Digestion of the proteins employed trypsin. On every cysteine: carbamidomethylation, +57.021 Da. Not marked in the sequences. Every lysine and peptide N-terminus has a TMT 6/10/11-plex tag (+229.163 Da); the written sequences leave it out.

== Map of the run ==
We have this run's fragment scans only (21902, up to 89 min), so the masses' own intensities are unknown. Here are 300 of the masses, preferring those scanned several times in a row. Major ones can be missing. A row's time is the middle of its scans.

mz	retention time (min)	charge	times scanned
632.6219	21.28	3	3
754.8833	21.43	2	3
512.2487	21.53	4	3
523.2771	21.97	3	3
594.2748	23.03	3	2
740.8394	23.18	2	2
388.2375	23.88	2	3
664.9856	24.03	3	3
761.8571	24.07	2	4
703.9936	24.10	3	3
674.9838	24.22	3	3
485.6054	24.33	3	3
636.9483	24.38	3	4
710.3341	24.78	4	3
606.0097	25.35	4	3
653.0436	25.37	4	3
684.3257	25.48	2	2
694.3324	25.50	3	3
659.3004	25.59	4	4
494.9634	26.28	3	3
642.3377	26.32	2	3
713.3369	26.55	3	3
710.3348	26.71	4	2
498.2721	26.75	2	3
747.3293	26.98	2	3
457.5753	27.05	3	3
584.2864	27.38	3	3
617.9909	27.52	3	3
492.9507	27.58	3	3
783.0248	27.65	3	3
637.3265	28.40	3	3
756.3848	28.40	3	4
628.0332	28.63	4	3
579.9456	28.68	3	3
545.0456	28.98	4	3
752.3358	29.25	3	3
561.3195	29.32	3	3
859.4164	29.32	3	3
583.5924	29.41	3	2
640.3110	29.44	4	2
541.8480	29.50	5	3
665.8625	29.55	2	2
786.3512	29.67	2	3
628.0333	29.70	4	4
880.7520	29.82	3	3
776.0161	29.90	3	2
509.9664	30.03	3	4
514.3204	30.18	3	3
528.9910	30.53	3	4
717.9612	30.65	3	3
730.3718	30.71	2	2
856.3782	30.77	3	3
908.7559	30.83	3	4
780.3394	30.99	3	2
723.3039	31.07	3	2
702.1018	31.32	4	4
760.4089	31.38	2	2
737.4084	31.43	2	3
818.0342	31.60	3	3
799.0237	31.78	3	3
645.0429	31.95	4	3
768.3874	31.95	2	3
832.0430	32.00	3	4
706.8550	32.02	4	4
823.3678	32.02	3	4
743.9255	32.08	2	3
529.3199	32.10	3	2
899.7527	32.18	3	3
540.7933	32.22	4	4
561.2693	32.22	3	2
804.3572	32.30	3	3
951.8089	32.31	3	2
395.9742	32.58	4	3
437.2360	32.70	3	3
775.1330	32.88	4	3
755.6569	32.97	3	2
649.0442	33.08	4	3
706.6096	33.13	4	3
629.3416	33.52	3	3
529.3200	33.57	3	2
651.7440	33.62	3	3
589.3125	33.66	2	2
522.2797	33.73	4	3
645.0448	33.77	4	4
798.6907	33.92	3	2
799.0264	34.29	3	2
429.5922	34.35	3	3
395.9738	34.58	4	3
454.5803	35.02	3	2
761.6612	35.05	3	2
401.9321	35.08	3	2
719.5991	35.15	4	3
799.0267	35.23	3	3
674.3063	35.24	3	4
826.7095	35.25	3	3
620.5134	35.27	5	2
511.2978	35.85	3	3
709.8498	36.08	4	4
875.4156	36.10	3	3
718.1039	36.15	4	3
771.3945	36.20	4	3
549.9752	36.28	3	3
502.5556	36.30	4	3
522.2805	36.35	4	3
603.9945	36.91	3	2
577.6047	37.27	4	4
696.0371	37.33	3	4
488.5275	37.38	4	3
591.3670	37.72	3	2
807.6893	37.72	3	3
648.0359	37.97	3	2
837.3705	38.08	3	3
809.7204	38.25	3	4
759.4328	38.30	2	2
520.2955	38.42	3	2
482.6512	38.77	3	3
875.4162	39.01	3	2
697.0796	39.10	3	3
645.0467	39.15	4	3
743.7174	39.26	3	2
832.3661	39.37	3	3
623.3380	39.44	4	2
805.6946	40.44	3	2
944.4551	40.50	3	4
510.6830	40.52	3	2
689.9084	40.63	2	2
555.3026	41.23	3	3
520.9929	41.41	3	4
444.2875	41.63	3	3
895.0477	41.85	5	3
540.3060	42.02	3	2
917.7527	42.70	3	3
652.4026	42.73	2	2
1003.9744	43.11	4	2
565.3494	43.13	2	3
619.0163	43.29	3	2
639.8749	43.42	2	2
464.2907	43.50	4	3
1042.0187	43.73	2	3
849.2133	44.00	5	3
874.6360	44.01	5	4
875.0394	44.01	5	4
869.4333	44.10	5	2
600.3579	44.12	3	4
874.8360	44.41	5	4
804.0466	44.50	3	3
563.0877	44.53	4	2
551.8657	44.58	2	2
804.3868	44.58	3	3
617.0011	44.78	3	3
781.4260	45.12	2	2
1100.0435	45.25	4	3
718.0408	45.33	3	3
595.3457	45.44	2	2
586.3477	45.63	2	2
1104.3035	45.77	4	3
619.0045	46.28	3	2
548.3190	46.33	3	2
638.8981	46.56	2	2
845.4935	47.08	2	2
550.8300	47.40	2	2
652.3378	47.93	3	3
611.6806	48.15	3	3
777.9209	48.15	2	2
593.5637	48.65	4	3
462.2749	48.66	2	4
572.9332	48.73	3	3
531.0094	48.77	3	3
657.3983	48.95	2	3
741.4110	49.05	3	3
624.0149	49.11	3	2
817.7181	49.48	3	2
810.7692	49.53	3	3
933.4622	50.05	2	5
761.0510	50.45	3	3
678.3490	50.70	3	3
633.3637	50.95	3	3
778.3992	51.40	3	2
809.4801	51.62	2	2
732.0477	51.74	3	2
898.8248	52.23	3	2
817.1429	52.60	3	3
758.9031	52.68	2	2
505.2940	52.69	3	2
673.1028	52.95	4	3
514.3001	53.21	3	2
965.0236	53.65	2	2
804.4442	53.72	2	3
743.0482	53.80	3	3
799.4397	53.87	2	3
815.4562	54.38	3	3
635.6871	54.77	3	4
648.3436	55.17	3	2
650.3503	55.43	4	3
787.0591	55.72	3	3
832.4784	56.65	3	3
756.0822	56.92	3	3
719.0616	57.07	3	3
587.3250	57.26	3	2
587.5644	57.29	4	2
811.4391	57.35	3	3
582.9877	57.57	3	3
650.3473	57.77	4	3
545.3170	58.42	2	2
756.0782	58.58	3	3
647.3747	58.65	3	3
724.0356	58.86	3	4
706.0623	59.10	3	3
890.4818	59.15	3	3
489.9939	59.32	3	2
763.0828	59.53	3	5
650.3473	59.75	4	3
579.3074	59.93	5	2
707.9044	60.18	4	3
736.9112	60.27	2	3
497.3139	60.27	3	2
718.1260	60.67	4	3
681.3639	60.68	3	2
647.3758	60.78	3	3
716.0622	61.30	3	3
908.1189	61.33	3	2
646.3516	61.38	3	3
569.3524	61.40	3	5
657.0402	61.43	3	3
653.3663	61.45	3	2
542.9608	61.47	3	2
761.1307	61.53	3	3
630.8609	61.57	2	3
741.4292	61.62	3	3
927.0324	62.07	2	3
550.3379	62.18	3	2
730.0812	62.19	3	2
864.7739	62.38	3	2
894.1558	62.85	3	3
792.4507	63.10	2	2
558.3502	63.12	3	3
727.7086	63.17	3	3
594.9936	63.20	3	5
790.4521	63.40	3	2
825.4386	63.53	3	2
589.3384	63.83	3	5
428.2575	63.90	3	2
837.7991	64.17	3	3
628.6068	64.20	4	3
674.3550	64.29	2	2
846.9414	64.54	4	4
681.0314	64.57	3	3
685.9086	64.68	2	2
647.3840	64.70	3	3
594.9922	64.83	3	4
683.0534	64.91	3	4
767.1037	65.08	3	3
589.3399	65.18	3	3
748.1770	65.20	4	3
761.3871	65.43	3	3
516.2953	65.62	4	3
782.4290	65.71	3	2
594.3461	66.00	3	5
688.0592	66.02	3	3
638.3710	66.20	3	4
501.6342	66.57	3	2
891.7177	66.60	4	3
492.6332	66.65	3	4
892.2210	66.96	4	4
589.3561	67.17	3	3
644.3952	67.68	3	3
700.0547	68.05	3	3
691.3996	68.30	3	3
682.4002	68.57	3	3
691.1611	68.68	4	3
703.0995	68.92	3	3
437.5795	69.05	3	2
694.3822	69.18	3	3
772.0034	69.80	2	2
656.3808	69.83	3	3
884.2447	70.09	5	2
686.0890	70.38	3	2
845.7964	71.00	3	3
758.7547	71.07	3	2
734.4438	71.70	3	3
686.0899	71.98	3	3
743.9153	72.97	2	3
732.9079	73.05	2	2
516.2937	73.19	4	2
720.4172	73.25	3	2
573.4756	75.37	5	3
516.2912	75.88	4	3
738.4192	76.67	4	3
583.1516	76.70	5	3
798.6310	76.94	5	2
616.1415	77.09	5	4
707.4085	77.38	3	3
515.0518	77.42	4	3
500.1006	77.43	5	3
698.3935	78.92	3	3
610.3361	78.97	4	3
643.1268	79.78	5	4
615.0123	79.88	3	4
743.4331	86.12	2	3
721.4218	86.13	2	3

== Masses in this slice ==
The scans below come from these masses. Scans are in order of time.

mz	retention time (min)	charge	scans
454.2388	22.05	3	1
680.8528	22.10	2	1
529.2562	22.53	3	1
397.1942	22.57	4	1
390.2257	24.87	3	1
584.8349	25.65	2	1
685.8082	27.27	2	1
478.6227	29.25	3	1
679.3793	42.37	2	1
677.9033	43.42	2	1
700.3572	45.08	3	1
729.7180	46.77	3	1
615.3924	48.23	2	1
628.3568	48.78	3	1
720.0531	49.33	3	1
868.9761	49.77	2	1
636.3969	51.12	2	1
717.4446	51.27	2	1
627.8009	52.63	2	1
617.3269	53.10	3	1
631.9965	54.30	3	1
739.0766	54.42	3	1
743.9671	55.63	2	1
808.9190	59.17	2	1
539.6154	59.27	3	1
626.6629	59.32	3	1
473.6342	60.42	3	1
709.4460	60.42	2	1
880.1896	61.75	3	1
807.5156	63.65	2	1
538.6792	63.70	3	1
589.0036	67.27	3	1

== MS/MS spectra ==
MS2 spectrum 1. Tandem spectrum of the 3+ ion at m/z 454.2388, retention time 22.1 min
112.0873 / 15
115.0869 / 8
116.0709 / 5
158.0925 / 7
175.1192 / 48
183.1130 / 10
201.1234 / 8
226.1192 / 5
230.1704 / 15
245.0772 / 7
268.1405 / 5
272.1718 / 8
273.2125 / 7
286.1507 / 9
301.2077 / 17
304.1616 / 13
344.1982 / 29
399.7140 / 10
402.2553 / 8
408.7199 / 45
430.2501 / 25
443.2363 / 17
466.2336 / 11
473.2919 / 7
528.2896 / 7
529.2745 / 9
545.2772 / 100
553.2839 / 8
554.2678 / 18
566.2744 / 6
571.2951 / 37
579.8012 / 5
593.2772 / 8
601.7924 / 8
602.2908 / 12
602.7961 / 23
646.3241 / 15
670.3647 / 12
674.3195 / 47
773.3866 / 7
Identified fragments:
- y1 +R, 175.12
- y2 +E, 304.16
- y5++ +VQR, 344.20
- y6++ +E, 408.72
- y7++ +D, 466.23
- b1 +A, 301.21
- b2 +E, 430.25
- b3 +D, 545.28
- b4 +E, 674.32
- b5 +V, 773.39
- b7++ +QR, 529.27
- y1-NH3, 158.09
- y2-H2O, 286.15
- y3-NH3, 443.24
- y4-NH3, 571.30
- y5-NH3, 670.36
- y6-H2O++, 399.71
- a1, 273.21
- a2, 402.26
- a4, 646.32
- int(ED), 245.08
- imm R-NH3, 112.09
- intact tag, 230.17
Ranked matches:
* AEDEVQRER - high, 99%

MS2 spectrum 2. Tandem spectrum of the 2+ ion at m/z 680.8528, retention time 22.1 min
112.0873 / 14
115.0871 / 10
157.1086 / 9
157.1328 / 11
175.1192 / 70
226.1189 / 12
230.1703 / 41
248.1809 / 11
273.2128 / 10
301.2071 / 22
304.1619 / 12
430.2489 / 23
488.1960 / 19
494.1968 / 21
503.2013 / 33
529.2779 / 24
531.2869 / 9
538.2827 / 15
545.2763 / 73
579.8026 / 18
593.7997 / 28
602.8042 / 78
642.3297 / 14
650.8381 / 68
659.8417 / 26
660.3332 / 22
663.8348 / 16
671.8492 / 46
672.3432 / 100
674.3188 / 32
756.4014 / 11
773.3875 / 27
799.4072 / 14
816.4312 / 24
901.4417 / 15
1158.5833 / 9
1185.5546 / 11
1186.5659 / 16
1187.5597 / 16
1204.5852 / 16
The same neutral mass as scan 1, in a different charge state and at about the same time. Shared peaks include that scan's b1, b2, b3, b4, b5, b7++, y1 and y2.
Identified fragments:
- y1 +R, 175.12
- y2 +E, 304.16
- y6, 816.43
- b1 +A, 301.21
- b2 +E, 430.25
- b3 +D, 545.28
- b4 +E, 674.32
- b5 +V, 773.39
- b6 +Q, 901.44
- b7++ +R, 529.28
- b8++ +E, 593.80
- y1-H2O, 157.11
- y6-NH3, 799.41
- a1, 273.21
- precursor-H2O++, 671.85
- precursor-NH3++, 672.34
- imm R-NH3, 112.09
- intact tag, 230.17
Ranked matches:
* AEDEVQRER - high, 99%

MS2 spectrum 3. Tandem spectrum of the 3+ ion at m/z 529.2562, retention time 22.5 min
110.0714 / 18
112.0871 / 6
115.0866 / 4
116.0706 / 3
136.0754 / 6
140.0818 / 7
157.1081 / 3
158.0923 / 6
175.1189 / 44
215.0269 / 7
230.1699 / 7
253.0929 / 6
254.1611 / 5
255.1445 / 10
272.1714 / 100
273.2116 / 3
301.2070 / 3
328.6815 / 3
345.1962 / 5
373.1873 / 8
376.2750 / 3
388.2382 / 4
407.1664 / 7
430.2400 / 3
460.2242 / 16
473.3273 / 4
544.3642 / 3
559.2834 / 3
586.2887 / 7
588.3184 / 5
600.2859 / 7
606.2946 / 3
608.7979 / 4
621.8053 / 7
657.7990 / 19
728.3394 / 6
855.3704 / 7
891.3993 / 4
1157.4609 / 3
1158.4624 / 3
Identified fragments:
- y1 +R, 175.12
- y2 +P, 272.17
- b1 +D, 345.20
- b2 +D, 460.22
- b4++ +ER, 373.19
- b8++, 600.29
- b9++ +D, 657.80
- y1-H2O, 157.11
- y1-NH3, 158.09
- y2-H2O, 254.16
- y2-NH3, 255.14
- b4-NH3, 728.34
- b5-NH3, 891.40
- int(HD), 253.09
- int(PGHD), 407.17
- imm H, 110.07
- imm R-NH3, 112.09
- imm Y, 136.08
- intact tag, 230.17
Ranked matches:
* DDERYPGHDPR - high, 99%

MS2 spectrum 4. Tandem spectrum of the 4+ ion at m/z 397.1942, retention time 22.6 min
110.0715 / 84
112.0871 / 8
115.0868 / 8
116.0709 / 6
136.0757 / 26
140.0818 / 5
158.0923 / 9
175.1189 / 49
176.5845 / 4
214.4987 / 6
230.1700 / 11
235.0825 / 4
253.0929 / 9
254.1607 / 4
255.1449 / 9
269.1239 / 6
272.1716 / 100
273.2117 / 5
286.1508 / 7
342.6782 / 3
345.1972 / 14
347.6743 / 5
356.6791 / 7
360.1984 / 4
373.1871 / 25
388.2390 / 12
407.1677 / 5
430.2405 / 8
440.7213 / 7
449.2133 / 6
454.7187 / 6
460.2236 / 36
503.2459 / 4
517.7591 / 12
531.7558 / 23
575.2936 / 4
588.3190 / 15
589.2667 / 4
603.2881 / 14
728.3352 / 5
The same neutral mass as scan 3, at another charge and at about the same time. Shared peaks include that scan's b1, b2, b4++, y1 and y2.
Identified fragments:
- y1 +R, 175.12
- y2 +P, 272.17
- b1 +D, 345.20
- b2 +D, 460.22
- b3 +E, 589.27
- b4++ +R, 373.19
- b5++ +Y, 454.72
- b6++ +P, 503.25
- b7++ +G, 531.76
- y1-NH3, 158.09
- y2-H2O, 254.16
- y2-NH3, 255.14
- b4-NH3, 728.34
- int(HD), 253.09
- int(ER), 286.15
- int(PGHD), 407.17
- int(ERY), 449.21
- imm H, 110.07
- imm R-NH3, 112.09
- imm Y, 136.08
- intact tag, 230.17
Ranked matches:
* DDERYPGHDPR - high, 99%

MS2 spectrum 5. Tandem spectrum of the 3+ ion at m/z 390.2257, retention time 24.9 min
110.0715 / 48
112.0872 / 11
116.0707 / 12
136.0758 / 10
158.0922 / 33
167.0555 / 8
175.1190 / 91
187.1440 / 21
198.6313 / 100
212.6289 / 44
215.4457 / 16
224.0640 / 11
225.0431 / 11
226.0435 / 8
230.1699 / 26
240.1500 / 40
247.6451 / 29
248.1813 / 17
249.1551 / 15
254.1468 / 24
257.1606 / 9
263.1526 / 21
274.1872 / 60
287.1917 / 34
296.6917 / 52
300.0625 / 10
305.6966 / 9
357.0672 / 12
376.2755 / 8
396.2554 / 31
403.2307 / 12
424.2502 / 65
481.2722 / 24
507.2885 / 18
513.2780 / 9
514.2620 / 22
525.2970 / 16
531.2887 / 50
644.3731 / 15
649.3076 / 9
Identified fragments:
- y1 +R, 175.12
- y2 +V, 274.19
- y3 +E, 403.23
- y4 +Q, 531.29
- y5 +I, 644.37
- b1 +G, 287.19
- b2 +H, 424.25
- b2++, 212.63
- b3 +T, 525.30
- b3++, 263.15
- y1-NH3, 158.09
- y2-NH3, 257.16
- y4-H2O, 513.28
- y4-NH3, 514.26
- b3-H2O, 507.29
- b3-H2O++, 254.15
- a2, 396.26
- imm H, 110.07
- imm R-NH3, 112.09
- intact tag, 230.17
Ranked matches:
* GHTIQEVR - high, 99%

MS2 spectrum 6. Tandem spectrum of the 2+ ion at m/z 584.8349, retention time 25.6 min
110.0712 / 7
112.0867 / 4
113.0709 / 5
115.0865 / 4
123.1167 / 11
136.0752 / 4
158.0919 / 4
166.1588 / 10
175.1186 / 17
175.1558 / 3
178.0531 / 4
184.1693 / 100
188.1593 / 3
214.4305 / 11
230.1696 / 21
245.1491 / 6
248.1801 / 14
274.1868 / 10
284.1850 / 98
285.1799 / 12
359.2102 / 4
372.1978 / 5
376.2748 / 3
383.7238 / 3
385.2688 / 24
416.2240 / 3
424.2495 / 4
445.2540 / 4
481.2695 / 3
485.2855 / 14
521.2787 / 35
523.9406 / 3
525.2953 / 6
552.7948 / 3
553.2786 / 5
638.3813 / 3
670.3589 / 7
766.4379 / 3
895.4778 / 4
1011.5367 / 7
Same neutral mass as scan 5, at another charge. Recurring here: scan 5's b2, b3, y1 and y2.
Identified fragments:
- y1 +R, 175.12
- y2 +V, 274.19
- b2 +GH, 424.25
- b3 +T, 525.30
- b4 +I, 638.38
- b5 +Q, 766.44
- b5++, 383.72
- b6 +E, 895.48
- y1-NH3, 158.09
- imm H, 110.07
- imm R-NH3, 112.09
- intact tag, 230.17
Ranked matches:
* GHTIQEVR - fairly high, 90%

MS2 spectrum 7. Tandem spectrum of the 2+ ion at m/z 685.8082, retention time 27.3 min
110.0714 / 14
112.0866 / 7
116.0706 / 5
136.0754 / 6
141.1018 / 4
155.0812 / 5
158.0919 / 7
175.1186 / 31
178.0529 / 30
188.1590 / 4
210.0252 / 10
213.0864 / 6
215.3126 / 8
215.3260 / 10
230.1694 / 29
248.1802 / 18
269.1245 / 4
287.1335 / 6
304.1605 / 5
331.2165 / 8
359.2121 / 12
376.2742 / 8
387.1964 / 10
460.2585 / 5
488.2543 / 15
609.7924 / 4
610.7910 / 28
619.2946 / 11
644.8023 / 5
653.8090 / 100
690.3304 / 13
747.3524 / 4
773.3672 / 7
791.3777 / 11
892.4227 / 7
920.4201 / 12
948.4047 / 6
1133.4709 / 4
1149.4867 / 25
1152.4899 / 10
Identified fragments:
- y1 +R, 175.12
- y2 +E, 304.16
- b1 +E, 359.21
- b2 +E, 488.25
- b3 +M, 619.29
- b4 +A, 690.33
- b5 +T, 791.38
- b6 +E, 920.42
- y1-NH3, 158.09
- y2-NH3, 287.13
- y3-CH4SO, 387.20
- y8-CH4SO, 948.40
- b5-H2O, 773.37
- a1, 331.22
- a2, 460.26
- a6, 892.42
- precursor-CH4SO++, 653.81
- imm R-NH3, 112.09
- intact tag, 230.17
Ranked matches:
* EEMATEM(+15.99)ER - high, 99%

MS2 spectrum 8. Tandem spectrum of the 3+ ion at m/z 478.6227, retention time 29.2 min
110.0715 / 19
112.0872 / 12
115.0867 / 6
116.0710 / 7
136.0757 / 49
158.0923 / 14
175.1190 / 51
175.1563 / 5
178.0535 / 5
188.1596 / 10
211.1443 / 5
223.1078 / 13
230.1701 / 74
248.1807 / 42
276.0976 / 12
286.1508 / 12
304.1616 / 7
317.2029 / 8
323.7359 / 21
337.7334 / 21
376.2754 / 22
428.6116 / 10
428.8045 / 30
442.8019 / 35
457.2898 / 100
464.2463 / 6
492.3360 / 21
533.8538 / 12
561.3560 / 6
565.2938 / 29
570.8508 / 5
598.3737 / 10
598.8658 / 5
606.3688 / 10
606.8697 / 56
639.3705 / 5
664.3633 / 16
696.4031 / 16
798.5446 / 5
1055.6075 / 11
Identified fragments:
- y1 +R, 175.12
- y2 +E, 304.16
- b1 +S, 317.20
- b2++ +K, 337.73
- b4++ +PI, 442.80
- b5++ +V, 492.34
- y1-NH3, 158.09
- y2-H2O, 286.15
- y6-CH4SO, 696.40
- precursor-CH4SO+++, 457.29
- imm R-NH3, 112.09
- intact tag, 230.17
Ranked matches:
* SKPIVM(+15.99)ER - high, 99%

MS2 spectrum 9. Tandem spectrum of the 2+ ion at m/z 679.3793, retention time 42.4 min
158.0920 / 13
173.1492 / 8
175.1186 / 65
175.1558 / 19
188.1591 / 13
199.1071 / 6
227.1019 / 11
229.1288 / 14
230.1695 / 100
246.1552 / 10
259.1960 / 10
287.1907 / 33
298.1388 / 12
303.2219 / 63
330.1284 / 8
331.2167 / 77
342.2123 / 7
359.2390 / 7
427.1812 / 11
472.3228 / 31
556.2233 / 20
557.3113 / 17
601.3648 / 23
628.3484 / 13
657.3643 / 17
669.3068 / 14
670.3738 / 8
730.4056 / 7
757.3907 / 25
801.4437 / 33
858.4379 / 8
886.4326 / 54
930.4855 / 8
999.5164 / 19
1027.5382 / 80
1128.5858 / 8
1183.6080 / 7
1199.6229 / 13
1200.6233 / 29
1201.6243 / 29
Identified fragments:
- y1 +R, 175.12
- y2 +A, 246.16
- y3 +I, 359.24
- y4 +I, 472.32
- y5 +E, 601.36
- y6 +E, 730.41
- y7 +A, 801.44
- y8 +E, 930.49
- y9 +P, 1027.54
- b1 +T, 331.22
- b3 +PE, 557.31
- b4 +A, 628.35
- b5 +E, 757.39
- b6 +E, 886.43
- b7 +I, 999.52
- y1-NH3, 158.09
- y2-NH3, 229.13
- y3-NH3, 342.21
- a1, 303.22
- a6, 858.44
- precursor-H2O++, 670.37
- int(PE-CO), 199.11
- int(PE), 227.10
- int(PEA), 298.14
- int(EAE), 330.13
- int(PEAE), 427.18
- int(PEAEE), 556.22
- int(PEAEEI), 669.31
- intact tag, 230.17
Ranked matches:
* TPEAEEIIAR - high, 99%

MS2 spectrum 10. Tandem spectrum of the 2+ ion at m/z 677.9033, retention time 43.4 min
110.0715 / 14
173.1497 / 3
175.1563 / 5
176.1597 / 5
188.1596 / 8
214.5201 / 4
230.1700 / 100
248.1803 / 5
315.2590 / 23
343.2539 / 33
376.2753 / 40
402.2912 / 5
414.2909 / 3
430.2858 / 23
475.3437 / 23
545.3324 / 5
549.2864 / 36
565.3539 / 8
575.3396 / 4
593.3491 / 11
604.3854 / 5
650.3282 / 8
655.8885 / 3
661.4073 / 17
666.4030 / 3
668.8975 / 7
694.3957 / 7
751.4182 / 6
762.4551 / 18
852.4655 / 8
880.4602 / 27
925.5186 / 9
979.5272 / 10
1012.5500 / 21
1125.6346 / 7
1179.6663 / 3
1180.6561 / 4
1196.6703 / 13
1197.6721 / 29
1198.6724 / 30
Identified fragments:
- y1 +K, 376.28
- y2 +V, 475.34
- y3 +E, 604.39
- y4 +G, 661.41
- y5 +T, 762.46
- y6 +Y, 925.52
- y7 +S, 1012.55
- b1 +L, 343.25
- b2 +S, 430.29
- b3 +Y, 593.35
- b4 +T, 694.40
- b5 +G, 751.42
- b6 +E, 880.46
- b7 +V, 979.53
- b3-H2O, 575.34
- a1, 315.26
- a2, 402.29
- a3, 565.35
- a4, 666.40
- a6, 852.47
- precursor-H2O++, 668.90
- intact tag, 230.17
Ranked matches:
* LSYTGEVK - high, 99%

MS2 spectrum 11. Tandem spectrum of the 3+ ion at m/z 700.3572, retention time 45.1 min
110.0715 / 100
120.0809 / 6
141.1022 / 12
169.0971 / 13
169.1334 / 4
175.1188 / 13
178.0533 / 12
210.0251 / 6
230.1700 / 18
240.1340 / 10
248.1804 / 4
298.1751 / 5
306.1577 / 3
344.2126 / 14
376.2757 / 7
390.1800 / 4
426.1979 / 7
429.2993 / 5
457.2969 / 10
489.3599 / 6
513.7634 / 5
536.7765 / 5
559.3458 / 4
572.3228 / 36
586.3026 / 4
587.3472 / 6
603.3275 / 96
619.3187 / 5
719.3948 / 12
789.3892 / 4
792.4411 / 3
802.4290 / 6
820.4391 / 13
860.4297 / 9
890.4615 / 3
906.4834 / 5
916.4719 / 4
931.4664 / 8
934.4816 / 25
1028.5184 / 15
Identified fragments:
- y1 +R, 175.12
- y2 +M, 306.16
- y5 +PVT, 603.33
- y7 +AD, 789.39
- y8 +A, 860.43
- y9 +A, 931.47
- y10 +P, 1028.52
- b1 +N, 344.21
- b2 +I, 457.30
- b3 +D, 572.32
- b4 +F, 719.39
- b5 +T, 820.44
- b6 +N, 934.48
- y3-NH3, 390.18
- y5-NH3, 586.30
- b5-H2O, 802.43
- b6-H2O, 916.47
- a2, 429.30
- a5, 792.44
- a6, 906.48
- int(PA-CO), 141.10
- int(PA), 169.10
- int(PAA), 240.13
- int(PVT), 298.18
- int(PAAAD), 426.20
- imm H, 110.07
- imm F, 120.08
- intact tag, 230.17
Ranked matches:
* NIDFTNHPAAADPVTMR - high, 99%

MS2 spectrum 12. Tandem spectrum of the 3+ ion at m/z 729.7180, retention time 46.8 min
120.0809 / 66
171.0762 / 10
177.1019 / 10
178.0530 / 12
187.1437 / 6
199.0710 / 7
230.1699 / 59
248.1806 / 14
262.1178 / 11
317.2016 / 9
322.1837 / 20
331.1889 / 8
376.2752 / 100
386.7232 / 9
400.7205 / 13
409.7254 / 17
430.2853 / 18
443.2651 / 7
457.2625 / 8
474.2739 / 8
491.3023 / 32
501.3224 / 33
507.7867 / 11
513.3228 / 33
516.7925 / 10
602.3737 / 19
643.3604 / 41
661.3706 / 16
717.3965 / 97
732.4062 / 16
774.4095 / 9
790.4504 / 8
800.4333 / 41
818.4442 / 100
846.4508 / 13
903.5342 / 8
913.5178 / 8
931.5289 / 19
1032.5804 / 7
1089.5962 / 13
Identified fragments: no ion series assigned
Ranked matches: no confident match

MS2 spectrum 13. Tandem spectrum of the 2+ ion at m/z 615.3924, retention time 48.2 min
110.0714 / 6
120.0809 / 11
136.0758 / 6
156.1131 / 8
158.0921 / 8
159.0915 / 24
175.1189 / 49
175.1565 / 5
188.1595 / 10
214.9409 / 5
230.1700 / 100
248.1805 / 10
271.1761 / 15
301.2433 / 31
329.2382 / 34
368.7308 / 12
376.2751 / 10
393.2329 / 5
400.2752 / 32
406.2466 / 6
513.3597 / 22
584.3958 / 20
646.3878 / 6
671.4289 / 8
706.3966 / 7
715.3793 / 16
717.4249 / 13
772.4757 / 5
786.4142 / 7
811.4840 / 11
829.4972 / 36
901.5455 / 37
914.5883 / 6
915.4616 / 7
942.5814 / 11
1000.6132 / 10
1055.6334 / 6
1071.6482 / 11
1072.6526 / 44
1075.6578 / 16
Identified fragments:
- y1 +R, 175.12
- y6, 646.39
- y7 +A, 717.42
- y9 +AI, 901.55
- b1 +V, 329.24
- b2 +A, 400.28
- b3 +I, 513.36
- b4 +A, 584.40
- b5 +S, 671.43
- b6 +T, 772.48
- b7 +G, 829.50
- b8 +I, 942.58
- y1-NH3, 158.09
- y2-NH3, 271.18
- b7-H2O, 811.48
- a1, 301.24
- a8, 914.59
- intact tag, 230.17
Ranked matches:
* VAIASTGIIR - high, 99%

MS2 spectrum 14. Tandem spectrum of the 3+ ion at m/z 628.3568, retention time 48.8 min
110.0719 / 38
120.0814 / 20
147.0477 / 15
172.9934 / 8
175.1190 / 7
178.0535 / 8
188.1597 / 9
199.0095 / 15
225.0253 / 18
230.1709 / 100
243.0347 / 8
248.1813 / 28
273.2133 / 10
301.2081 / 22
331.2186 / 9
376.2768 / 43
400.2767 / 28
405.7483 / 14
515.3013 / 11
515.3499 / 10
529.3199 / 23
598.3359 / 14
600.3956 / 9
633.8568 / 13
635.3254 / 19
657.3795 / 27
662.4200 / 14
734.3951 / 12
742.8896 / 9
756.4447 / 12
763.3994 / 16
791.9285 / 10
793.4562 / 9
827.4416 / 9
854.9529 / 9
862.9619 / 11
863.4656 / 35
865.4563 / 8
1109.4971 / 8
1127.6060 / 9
Identified fragments:
- y1 +K, 376.28
- y4++ +MFR, 405.75
- y7 +STE, 1127.61
- y11++, 791.93
- b1 +A, 301.21
- b2 +V, 400.28
- b3 +E, 529.32
- b4 +Q, 657.38
- b5 +V, 756.44
- y2-NH3, 515.35
- y3-NH3, 662.42
- y4-NH3, 793.46
- a1, 273.21
- imm F, 120.08
- intact tag, 230.17
Ranked matches:
* AVEQVSTEMFRK - fairly high, 90%

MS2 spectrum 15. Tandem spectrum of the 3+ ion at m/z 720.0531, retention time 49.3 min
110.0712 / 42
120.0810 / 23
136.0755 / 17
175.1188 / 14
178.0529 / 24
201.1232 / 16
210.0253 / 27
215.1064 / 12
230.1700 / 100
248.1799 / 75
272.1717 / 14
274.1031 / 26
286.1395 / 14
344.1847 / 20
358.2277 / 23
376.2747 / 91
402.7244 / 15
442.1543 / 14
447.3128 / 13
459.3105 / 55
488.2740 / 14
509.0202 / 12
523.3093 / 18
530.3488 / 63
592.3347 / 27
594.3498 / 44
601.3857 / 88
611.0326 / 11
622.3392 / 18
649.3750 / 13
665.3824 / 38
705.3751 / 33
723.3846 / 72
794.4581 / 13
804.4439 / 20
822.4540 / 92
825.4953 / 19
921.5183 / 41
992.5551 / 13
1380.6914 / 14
Identified fragments:
- y1 +K, 376.27
- y2 +M(+15.99), 523.31
- y3 +A, 594.35
- y4 +A, 665.38
- b1 +Q, 358.23
- b3 +YT, 622.34
- b4 +T, 723.38
- b5 +V, 822.45
- b6 +V, 921.52
- b7 +A, 992.56
- b11, 1380.69
- y2-CH4SO, 459.31
- y3-CH4SO, 530.35
- y4-CH4SO, 601.39
- b4-H2O, 705.38
- b5-H2O, 804.44
- a5, 794.46
- int(TV), 201.12
- int(DTG), 274.10
- int(VAD), 286.14
- imm Y, 136.08
- intact tag, 230.17
Ranked matches:
* QYTTVVADTGDIAAM(+15.99)K - high, 99%

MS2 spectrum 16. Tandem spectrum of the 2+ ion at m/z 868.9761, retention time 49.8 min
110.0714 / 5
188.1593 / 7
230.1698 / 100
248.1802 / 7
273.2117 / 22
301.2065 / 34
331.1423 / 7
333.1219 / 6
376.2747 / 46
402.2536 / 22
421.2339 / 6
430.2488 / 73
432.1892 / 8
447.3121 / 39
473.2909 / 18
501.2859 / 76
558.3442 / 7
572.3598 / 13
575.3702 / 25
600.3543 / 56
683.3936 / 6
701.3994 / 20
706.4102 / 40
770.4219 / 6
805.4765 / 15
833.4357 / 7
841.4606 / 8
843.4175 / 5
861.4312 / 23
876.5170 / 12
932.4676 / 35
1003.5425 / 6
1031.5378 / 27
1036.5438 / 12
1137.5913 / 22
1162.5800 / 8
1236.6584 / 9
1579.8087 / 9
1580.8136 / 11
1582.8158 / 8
Identified fragments:
- y1 +K, 376.27
- y2 +A, 447.31
- y3 +Q, 575.37
- y4 +M, 706.41
- y5 +V, 805.48
- y6 +A, 876.52
- y7 +C, 1036.54
- y8 +T, 1137.59
- y9 +V, 1236.66
- b1 +A, 301.21
- b2 +E, 430.25
- b3 +A, 501.29
- b4 +V, 600.35
- b5 +T, 701.40
- b6 +C, 861.43
- b7 +A, 932.47
- b8 +V, 1031.54
- b9 +M, 1162.58
- y3-NH3, 558.34
- b5-H2O, 683.39
- b6-H2O, 843.42
- a1, 273.21
- a2, 402.25
- a3, 473.29
- a4, 572.36
- a6, 833.44
- a8, 1003.54
- int(CAV), 331.14
- int(TCA), 333.12
- int(AVTC), 432.19
- intact tag, 230.17
Ranked matches:
* AEAVTCAVMQAK - high, 99%

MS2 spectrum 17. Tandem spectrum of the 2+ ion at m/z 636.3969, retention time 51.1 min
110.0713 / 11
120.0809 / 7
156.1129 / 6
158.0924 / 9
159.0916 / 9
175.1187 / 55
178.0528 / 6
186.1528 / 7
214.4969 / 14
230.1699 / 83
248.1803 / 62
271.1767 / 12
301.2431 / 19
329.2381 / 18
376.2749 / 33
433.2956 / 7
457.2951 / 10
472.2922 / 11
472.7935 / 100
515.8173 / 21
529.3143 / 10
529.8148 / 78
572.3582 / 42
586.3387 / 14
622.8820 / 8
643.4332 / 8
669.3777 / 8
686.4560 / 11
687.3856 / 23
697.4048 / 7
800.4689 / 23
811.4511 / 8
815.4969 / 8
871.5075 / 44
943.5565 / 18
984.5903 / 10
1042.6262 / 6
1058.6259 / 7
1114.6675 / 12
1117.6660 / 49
Identified fragments:
- y1 +R, 175.12
- y6, 686.46
- y7 +E, 815.50
- y8 +Q, 943.56
- b1 +V, 329.24
- b2 +Q, 457.30
- b3 +E, 586.34
- b4 +T, 687.39
- b5 +I, 800.47
- b6 +A, 871.51
- b7 +I, 984.59
- y1-NH3, 158.09
- y2-NH3, 271.18
- b4-H2O, 669.38
- a1, 301.24
- intact tag, 230.17
Ranked matches:
* VQETIAIIR - high, 99%

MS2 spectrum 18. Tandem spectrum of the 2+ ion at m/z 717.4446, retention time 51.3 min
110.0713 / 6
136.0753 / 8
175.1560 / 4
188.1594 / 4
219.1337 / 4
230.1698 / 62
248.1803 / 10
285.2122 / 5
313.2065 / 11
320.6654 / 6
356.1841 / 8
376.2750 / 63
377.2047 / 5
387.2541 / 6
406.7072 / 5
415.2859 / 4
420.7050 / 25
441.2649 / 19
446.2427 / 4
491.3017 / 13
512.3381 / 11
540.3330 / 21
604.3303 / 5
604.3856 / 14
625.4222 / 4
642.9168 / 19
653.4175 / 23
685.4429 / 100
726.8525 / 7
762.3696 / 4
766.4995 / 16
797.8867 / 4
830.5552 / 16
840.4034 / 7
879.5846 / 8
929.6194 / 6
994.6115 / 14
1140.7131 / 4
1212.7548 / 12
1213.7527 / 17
Identified fragments:
- y1 +K, 376.28
- y2 +D, 491.30
- y3 +L, 604.39
- y5 +IL, 830.56
- y6 +V, 929.62
- b1 +M(+15.99), 377.20
- b3 +QV, 604.33
- b2-CH4SO, 441.26
- b3-CH4SO, 540.33
- b4-CH4SO, 653.42
- b5-CH4SO, 766.50
- b6-CH4SO, 879.58
- b7-CH4SO, 994.61
- precursor-CH4SO++, 685.44
- intact tag, 230.17
Ranked matches:
* M(+15.99)QVILLDK - high, 99%

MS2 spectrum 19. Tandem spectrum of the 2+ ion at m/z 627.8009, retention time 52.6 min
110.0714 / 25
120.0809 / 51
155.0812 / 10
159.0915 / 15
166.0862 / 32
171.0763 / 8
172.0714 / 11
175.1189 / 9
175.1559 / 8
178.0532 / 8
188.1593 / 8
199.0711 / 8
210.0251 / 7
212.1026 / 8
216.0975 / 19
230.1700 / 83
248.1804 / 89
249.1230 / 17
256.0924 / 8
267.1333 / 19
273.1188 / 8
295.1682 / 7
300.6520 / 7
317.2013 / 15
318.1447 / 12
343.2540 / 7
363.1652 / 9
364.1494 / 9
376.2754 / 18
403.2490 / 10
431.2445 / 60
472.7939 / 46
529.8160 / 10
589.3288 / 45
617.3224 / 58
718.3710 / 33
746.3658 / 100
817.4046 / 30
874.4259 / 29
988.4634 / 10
Identified fragments:
- y1 +F, 166.09
- y2 +T, 267.13
- b1 +S, 317.20
- b2 +N, 431.24
- b3 +W, 617.32
- b4 +E, 746.37
- b5 +A, 817.40
- b6 +G, 874.43
- b7 +N, 988.46
- y2-H2O, 249.12
- y3-H2O, 363.17
- y3-NH3, 364.15
- a2, 403.25
- a3, 589.33
- a4, 718.37
- int(GN), 172.07
- int(NT), 216.10
- int(GNT), 273.12
- imm F, 120.08
- imm W, 159.09
- intact tag, 230.17
Ranked matches:
* SNWEAGNTF - high, 99%

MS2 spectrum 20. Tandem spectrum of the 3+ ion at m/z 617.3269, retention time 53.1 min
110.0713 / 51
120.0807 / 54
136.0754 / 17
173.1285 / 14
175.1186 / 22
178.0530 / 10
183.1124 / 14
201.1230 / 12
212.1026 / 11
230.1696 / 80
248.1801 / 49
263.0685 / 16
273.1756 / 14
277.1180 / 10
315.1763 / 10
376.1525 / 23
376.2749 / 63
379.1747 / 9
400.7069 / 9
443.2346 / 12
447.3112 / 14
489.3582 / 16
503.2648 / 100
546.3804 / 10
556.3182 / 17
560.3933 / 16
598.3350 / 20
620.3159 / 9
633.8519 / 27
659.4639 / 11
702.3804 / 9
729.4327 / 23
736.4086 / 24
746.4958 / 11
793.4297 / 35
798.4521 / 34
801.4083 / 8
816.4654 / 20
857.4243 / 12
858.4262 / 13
Identified fragments:
- y1 +R, 175.12
- y3 +GM(+15.99), 379.17
- y5 +LQ, 620.32
- b3 +SAD, 503.26
- b5 +LI, 729.43
- b6 +S, 816.47
- y3-CH4SO, 315.18
- y4-CH4SO, 443.23
- y5-CH4SO, 556.32
- y8-CH4SO, 857.42
- b4-H2O, 598.34
- b6-H2O, 798.45
- intact tag, 230.17
Ranked matches:
* SADLISIGPM(+15.99)LQGM(+15.99)R - fairly high, 90%

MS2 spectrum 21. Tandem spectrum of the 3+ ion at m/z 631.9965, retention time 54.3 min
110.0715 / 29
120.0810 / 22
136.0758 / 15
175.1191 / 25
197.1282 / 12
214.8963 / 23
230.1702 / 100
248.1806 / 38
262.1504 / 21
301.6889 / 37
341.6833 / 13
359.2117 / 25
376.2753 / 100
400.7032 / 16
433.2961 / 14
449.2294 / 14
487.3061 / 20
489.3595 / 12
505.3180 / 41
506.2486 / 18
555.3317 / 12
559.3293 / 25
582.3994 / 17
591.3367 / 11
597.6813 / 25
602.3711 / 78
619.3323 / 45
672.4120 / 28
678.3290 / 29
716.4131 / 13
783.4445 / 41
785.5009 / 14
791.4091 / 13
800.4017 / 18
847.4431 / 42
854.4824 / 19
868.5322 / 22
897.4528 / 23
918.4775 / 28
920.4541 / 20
Identified fragments:
- y1 +K, 376.28
- y2 +E, 505.32
- y3 +P, 602.37
- y3++, 301.69
- y4 +N, 716.41
- b1 +E, 359.21
- b2 +M(+15.99), 506.25
- b3 +L, 619.33
- b5 +LD, 847.44
- b6 +A, 918.48
- y2-H2O, 487.31
- b3-CH4SO, 555.33
- b5-CH4SO, 783.44
- b6-CH4SO, 854.48
- a3, 591.34
- intact tag, 230.17
Ranked matches:
* EM(+15.99)LLDAMENPEK - high, 99%

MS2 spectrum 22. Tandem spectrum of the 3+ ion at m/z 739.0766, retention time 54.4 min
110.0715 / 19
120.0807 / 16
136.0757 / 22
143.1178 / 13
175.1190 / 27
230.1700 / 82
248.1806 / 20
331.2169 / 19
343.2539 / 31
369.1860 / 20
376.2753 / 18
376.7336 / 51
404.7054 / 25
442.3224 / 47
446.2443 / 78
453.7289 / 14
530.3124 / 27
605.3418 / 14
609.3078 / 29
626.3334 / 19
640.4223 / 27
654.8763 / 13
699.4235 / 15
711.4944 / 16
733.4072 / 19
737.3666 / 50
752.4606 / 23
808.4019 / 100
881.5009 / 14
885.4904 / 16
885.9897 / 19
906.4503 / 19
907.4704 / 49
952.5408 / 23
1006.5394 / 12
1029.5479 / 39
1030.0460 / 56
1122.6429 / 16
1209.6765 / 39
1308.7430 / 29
Identified fragments:
- y1 +R, 175.12
- y4 +GYK, 752.46
- y4++, 376.73
- y5 +E, 881.50
- y6 +A, 952.54
- y8 +GI, 1122.64
- y9 +S, 1209.68
- y9++, 605.34
- y10 +V, 1308.74
- y10++, 654.88
- y14++, 885.49
- b1 +T, 331.22
- b2 +D, 446.24
- b3 +Y, 609.31
- b4 +Q, 737.37
- b5 +A, 808.40
- b6 +V, 907.47
- b7 +V, 1006.54
- imm Y, 136.08
- intact tag, 230.17
- y14++ isotope, 885.99
Ranked matches:
* TDYQAVVSGIAEGYKR - high, 99%

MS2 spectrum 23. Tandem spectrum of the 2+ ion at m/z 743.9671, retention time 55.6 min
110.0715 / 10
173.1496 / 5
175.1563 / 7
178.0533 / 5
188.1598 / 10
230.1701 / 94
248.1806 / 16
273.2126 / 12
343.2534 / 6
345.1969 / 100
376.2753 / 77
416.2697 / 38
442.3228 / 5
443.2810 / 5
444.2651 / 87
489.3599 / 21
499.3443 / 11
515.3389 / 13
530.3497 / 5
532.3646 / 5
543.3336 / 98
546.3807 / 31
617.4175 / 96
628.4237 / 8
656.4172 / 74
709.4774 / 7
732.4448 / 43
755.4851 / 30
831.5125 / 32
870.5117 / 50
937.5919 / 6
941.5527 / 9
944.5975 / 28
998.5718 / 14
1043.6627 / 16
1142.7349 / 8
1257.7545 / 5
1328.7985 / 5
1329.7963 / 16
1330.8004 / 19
Identified fragments:
- y1 +K, 376.28
- y2 +L, 489.36
- y3 +G, 546.38
- y4 +A, 617.42
- y5 +D, 732.44
- y6 +V, 831.51
- y7 +L, 944.60
- y8 +V, 1043.66
- y9 +V, 1142.73
- b1 +D, 345.20
- b2 +V, 444.27
- b3 +V, 543.33
- b4 +L, 656.42
- b5 +V, 755.49
- b6 +D, 870.51
- b7 +A, 941.55
- b8 +G, 998.57
- a2, 416.27
- a3, 515.34
- a4, 628.42
- intact tag, 230.17
Ranked matches:
* DVVLVDAGLK - high, 99%

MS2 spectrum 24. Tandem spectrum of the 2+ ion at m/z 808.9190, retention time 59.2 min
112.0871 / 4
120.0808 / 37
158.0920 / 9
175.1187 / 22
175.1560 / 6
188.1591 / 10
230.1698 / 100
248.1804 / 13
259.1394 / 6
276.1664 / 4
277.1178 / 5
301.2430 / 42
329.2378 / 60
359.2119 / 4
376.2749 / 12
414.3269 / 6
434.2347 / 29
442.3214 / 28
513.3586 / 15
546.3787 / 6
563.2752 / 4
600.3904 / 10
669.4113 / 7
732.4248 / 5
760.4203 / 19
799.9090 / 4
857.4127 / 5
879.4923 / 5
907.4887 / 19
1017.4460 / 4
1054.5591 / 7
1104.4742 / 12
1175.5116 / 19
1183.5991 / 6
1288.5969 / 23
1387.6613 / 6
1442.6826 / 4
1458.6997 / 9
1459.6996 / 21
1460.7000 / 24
Identified fragments:
- y1 +R, 175.12
- y2 +T, 276.17
- y4 +AS, 434.23
- y5 +E, 563.28
- y7 +FF, 857.41
- y8 +C, 1017.45
- y9 +S, 1104.47
- y10 +A, 1175.51
- y11 +I, 1288.60
- b1 +V, 329.24
- b2 +I, 442.32
- b3 +A, 513.36
- b4 +S, 600.39
- b5 +C, 760.42
- b6 +F, 907.49
- b7 +F, 1054.56
- b8 +E, 1183.60
- y1-NH3, 158.09
- y2-NH3, 259.14
- a1, 301.24
- a2, 414.33
- a5, 732.42
- a6, 879.49
- precursor-H2O++, 799.91
- int(FE), 277.12
- imm R-NH3, 112.09
- imm F, 120.08
- intact tag, 230.17
Ranked matches:
* VIASCFFEASTR - high, 99%

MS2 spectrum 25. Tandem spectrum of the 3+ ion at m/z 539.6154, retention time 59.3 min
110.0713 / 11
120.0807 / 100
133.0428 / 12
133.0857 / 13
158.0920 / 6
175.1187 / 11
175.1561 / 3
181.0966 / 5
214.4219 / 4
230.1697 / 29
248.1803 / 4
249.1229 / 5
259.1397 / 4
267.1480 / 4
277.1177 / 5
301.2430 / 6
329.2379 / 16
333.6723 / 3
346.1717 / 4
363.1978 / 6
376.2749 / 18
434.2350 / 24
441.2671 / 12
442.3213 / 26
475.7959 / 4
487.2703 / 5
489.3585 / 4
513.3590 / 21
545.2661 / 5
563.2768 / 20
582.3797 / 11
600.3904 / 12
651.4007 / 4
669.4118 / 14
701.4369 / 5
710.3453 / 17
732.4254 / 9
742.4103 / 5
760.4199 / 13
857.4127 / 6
The same neutral mass as scan 24, in a different charge state and at about the same time. Shared peaks include that scan's b2, b3, b4, b5, y1, y4, y5 and y7.
Identified fragments:
- y1 +R, 175.12
- y3 +ST, 363.20
- y4 +A, 434.24
- y5 +E, 563.28
- y6 +F, 710.35
- y7 +F, 857.41
- b1 +V, 329.24
- b2 +I, 442.32
- b3 +A, 513.36
- b4 +S, 600.39
- b5 +C, 760.42
- y1-NH3, 158.09
- y2-NH3, 259.14
- y3-NH3, 346.17
- y5-H2O, 545.27
- b4-H2O, 582.38
- b5-H2O, 742.41
- a1, 301.24
- a5, 732.43
- int(FE-CO), 249.12
- int(FE), 277.12
- imm F, 120.08
- imm C(cam), 133.04
- intact tag, 230.17
Ranked matches:
* VIASCFFEASTR - high, 99%

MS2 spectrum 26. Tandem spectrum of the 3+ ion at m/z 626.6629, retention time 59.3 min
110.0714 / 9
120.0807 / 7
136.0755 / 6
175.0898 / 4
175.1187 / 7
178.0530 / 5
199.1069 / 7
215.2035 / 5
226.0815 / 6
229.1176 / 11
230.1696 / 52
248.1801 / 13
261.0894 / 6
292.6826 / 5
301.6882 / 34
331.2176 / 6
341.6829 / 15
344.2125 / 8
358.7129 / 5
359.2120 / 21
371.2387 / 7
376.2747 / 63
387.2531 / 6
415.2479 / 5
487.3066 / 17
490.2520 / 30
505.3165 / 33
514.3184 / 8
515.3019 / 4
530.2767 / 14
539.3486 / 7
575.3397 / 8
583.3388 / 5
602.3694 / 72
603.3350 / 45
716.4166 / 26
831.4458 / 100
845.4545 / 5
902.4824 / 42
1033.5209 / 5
Relative to scan 21, this peptide measures about 16.00 Da lighter. Shared peaks include that scan's b1, y1, y2, y3 and y3++. Shifted by that mass: that scan's b2 to 490.25, b3 to 603.34, b5 to 831.45, b6 to 902.48.
Identified fragments:
- y1 +K, 376.27
- y2 +E, 505.32
- y3 +P, 602.37
- y3++, 301.69
- y4++ +N, 358.71
- y5 +E, 845.45
- b1 +E, 359.21
- b2 +M, 490.25
- b3 +L, 603.34
- b4 +L, 716.42
- b5 +D, 831.45
- b6 +A, 902.48
- b7 +M, 1033.52
- y2-H2O, 487.31
- y3-H2O++, 292.68
- a1, 331.22
- a3, 575.34
- int(LD), 229.12
- int(ME), 261.09
- intact tag, 230.17
Ranked matches:
* EMLLDAMENPEK - high, 99%

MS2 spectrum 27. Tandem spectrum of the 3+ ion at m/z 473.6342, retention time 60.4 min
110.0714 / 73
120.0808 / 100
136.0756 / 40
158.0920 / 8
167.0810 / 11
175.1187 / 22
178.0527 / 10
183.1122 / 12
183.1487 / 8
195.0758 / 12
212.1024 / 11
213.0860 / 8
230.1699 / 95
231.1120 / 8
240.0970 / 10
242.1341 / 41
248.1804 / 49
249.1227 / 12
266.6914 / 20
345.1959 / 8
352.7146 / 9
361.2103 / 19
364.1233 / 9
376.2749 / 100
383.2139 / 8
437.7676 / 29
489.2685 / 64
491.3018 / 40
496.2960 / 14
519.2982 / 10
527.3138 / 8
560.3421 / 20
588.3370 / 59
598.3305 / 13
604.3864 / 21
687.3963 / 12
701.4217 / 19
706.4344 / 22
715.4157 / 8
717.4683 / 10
Identified fragments:
- y1 +K, 376.27
- y2 +D, 491.30
- y3 +L, 604.39
- y4 +L, 717.47
- b1 +M, 361.21
- b2 +Q, 489.27
- b3 +V, 588.34
- b4 +I, 701.42
- a3, 560.34
- intact tag, 230.17
Ranked matches:
* MQVILLDK picked at isotope +1 - high, 99%

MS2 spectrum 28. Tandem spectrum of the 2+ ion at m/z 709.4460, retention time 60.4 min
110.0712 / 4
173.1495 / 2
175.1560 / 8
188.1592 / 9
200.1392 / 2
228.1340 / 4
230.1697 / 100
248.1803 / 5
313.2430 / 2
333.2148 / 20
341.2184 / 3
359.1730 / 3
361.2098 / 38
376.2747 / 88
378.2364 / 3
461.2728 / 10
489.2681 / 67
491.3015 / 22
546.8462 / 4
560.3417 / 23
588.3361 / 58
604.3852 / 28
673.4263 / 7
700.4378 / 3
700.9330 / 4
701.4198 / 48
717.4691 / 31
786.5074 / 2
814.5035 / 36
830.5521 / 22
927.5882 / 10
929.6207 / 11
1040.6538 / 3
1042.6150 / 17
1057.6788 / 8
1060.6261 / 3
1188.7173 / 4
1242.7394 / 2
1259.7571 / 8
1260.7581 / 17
Relative to scan 18, this peptide measures about 16.00 Da lighter. Shared peaks include scan 18's y1, y2, y3, y5 and y6. Shifted by that mass: scan 18's b1 to 361.21, b3 to 588.34.
Identified fragments:
- y1 +K, 376.27
- y2 +D, 491.30
- y3 +L, 604.39
- y4 +L, 717.47
- y5 +I, 830.55
- y6 +V, 929.62
- y7 +Q, 1057.68
- b1 +M, 361.21
- b2 +Q, 489.27
- b3 +V, 588.34
- b4 +I, 701.42
- b5 +L, 814.50
- b6 +L, 927.59
- b7 +D, 1042.62
- y7-NH3, 1040.65
- a1, 333.21
- a2, 461.27
- a3, 560.34
- a4, 673.43
- a5, 786.51
- precursor-H2O++, 700.44
- precursor-NH3++, 700.93
- int(QV-CO), 200.14
- int(QV), 228.13
- int(QVI), 341.22
- intact tag, 230.17
Ranked matches:
* MQVILLDK - high, 99%

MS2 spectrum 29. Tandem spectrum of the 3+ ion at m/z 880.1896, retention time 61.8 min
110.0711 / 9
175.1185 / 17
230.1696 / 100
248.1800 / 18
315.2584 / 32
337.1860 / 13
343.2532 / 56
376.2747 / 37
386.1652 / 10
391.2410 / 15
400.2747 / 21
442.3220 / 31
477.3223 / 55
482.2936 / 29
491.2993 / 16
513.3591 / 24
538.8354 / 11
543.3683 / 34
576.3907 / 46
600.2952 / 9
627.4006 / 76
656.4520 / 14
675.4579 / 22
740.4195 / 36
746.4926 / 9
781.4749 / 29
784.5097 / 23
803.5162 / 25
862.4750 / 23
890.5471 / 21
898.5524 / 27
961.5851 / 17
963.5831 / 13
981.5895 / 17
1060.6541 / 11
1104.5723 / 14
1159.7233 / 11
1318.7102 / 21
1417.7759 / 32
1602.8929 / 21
Identified fragments:
- y1 +K, 376.27
- y2 +T, 477.32
- y3 +V, 576.39
- y4 +V, 675.46
- y5 +A, 746.49
- y6 +G, 803.52
- y7 +S, 890.55
- y8 +A, 961.59
- y9 +V, 1060.65
- y10 +V, 1159.72
- b2 +AV, 400.27
- b3 +I, 513.36
- b4 +N, 627.40
- b6 +PG, 781.47
- b8 +VT, 981.59
- b8-H2O, 963.58
- int(GDNV), 386.17
- intact tag, 230.17
Ranked matches:
* AVINPGVTIGDNVVVASGAVVTK - high, 99%

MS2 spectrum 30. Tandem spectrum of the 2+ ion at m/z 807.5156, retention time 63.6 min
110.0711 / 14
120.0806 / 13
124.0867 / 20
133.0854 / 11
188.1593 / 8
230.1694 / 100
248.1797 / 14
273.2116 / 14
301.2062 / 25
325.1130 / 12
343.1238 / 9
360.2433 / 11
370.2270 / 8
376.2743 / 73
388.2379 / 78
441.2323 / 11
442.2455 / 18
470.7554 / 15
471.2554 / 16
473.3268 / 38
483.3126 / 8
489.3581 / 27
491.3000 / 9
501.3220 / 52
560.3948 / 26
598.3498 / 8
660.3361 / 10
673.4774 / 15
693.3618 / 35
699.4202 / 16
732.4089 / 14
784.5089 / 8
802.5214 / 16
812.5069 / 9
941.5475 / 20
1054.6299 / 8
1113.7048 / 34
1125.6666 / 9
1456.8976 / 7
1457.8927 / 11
Identified fragments:
- y1 +K, 376.27
- y2 +L, 489.36
- y3 +A, 560.39
- y4 +L, 673.48
- y5 +E, 802.52
- y8 +PTI, 1113.70
- b1 +A, 301.21
- b2 +S, 388.24
- b3 +L, 501.32
- b5 +PT, 699.42
- b6 +I, 812.51
- b7 +E, 941.55
- b8 +L, 1054.63
- b9 +A, 1125.67
- y5-H2O, 784.51
- b2-H2O, 370.23
- b3-H2O, 483.31
- a1, 273.21
- a2, 360.24
- a3, 473.33
- int(PTIE), 441.23
- intact tag, 230.17
Ranked matches:
* ASLPTIELALK - high, 99%

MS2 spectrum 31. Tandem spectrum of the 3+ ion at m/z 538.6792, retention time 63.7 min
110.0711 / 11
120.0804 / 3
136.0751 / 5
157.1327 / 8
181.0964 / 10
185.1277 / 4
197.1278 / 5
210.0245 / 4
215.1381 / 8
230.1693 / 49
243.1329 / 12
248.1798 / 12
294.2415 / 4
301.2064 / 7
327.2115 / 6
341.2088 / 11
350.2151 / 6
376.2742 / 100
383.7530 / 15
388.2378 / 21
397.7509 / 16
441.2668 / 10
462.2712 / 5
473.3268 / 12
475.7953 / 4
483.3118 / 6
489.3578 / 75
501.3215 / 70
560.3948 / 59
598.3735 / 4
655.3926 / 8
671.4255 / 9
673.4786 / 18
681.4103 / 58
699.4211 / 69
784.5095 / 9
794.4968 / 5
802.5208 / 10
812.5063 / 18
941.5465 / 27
Same neutral mass as scan 30, at another charge and at about the same time. The peaks in common include that scan's b5, b6, b7, y1, y2, y3, y4 and y5.
Identified fragments:
- y1 +K, 376.27
- y2 +L, 489.36
- y3 +A, 560.39
- y4 +L, 673.48
- y5 +E, 802.52
- b1 +A, 301.21
- b2 +S, 388.24
- b3 +L, 501.32
- b4 +P, 598.37
- b5 +T, 699.42
- b6 +I, 812.51
- b7 +E, 941.55
- y5-H2O, 784.51
- b3-H2O, 483.31
- b5-H2O, 681.41
- b6-H2O, 794.50
- a3, 473.33
- a5, 671.43
- int(LA-CO), 157.13
- int(LA), 185.13
- int(TI-H2O), 197.13
- int(TI), 215.14
- int(IE), 243.13
- intact tag, 230.17
Ranked matches:
* ASLPTIELALK - high, 99%

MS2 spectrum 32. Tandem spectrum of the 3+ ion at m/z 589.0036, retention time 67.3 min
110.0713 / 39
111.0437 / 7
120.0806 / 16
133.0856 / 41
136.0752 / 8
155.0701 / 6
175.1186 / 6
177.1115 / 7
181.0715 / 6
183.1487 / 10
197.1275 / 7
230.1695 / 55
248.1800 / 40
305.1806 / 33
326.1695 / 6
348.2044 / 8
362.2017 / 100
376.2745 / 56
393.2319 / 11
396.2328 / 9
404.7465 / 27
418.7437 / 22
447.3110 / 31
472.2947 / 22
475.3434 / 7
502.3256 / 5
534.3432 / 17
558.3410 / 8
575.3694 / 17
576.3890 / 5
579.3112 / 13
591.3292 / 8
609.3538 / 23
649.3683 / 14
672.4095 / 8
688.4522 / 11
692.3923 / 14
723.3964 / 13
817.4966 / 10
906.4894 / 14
Identified fragments:
- y1 +K, 376.27
- y3 +GT, 534.34
- y4 +D, 649.37
- y9+++, 396.23
- b1 +Y, 393.23
- b2 +W, 579.31
- b3 +L, 692.39
- b5 +VD, 906.49
- imm Y, 136.08
- intact tag, 230.17
Ranked matches:
* YWLVDPLDGTK - high, 99%
Probably mixed in: LEHNIIELQAK, 3+, precursor 589.36. Ions: y2 447.31, b2 472.29, y3 575.37, b3 609.35, y4 688.45, b4 723.40, y5 817.50

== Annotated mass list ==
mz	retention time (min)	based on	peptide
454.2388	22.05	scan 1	AEDEVQRER
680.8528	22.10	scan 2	AEDEVQRER
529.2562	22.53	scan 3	DDERYPGHDPR
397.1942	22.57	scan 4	DDERYPGHDPR
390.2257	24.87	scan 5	GHTIQEVR
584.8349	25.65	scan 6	GHTIQEVR
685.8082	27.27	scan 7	EEMATEM(+15.99)ER
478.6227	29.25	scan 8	SKPIVM(+15.99)ER
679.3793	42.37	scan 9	TPEAEEIIAR
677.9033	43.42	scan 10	LSYTGEVK
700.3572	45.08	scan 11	NIDFTNHPAAADPVTMR
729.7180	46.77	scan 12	unknown
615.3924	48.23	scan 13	VAIASTGIIR
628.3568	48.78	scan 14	AVEQVSTEMFRK
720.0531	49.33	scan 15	QYTTVVADTGDIAAM(+15.99)K
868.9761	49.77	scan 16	AEAVTCAVMQAK
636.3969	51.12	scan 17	VQETIAIIR
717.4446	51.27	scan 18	M(+15.99)QVILLDK
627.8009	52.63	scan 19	SNWEAGNTF
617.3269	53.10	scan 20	SADLISIGPM(+15.99)LQGM(+15.99)R
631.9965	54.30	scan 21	EM(+15.99)LLDAMENPEK
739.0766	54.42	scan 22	TDYQAVVSGIAEGYKR
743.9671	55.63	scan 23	DVVLVDAGLK
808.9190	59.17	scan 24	VIASCFFEASTR
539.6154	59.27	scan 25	VIASCFFEASTR
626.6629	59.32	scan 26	EMLLDAMENPEK
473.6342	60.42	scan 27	MQVILLDK picked at isotope +1
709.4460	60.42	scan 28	MQVILLDK
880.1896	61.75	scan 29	AVINPGVTIGDNVVVASGAVVTK
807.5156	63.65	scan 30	ASLPTIELALK
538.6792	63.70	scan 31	ASLPTIELALK
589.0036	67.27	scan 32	YWLVDPLDGTK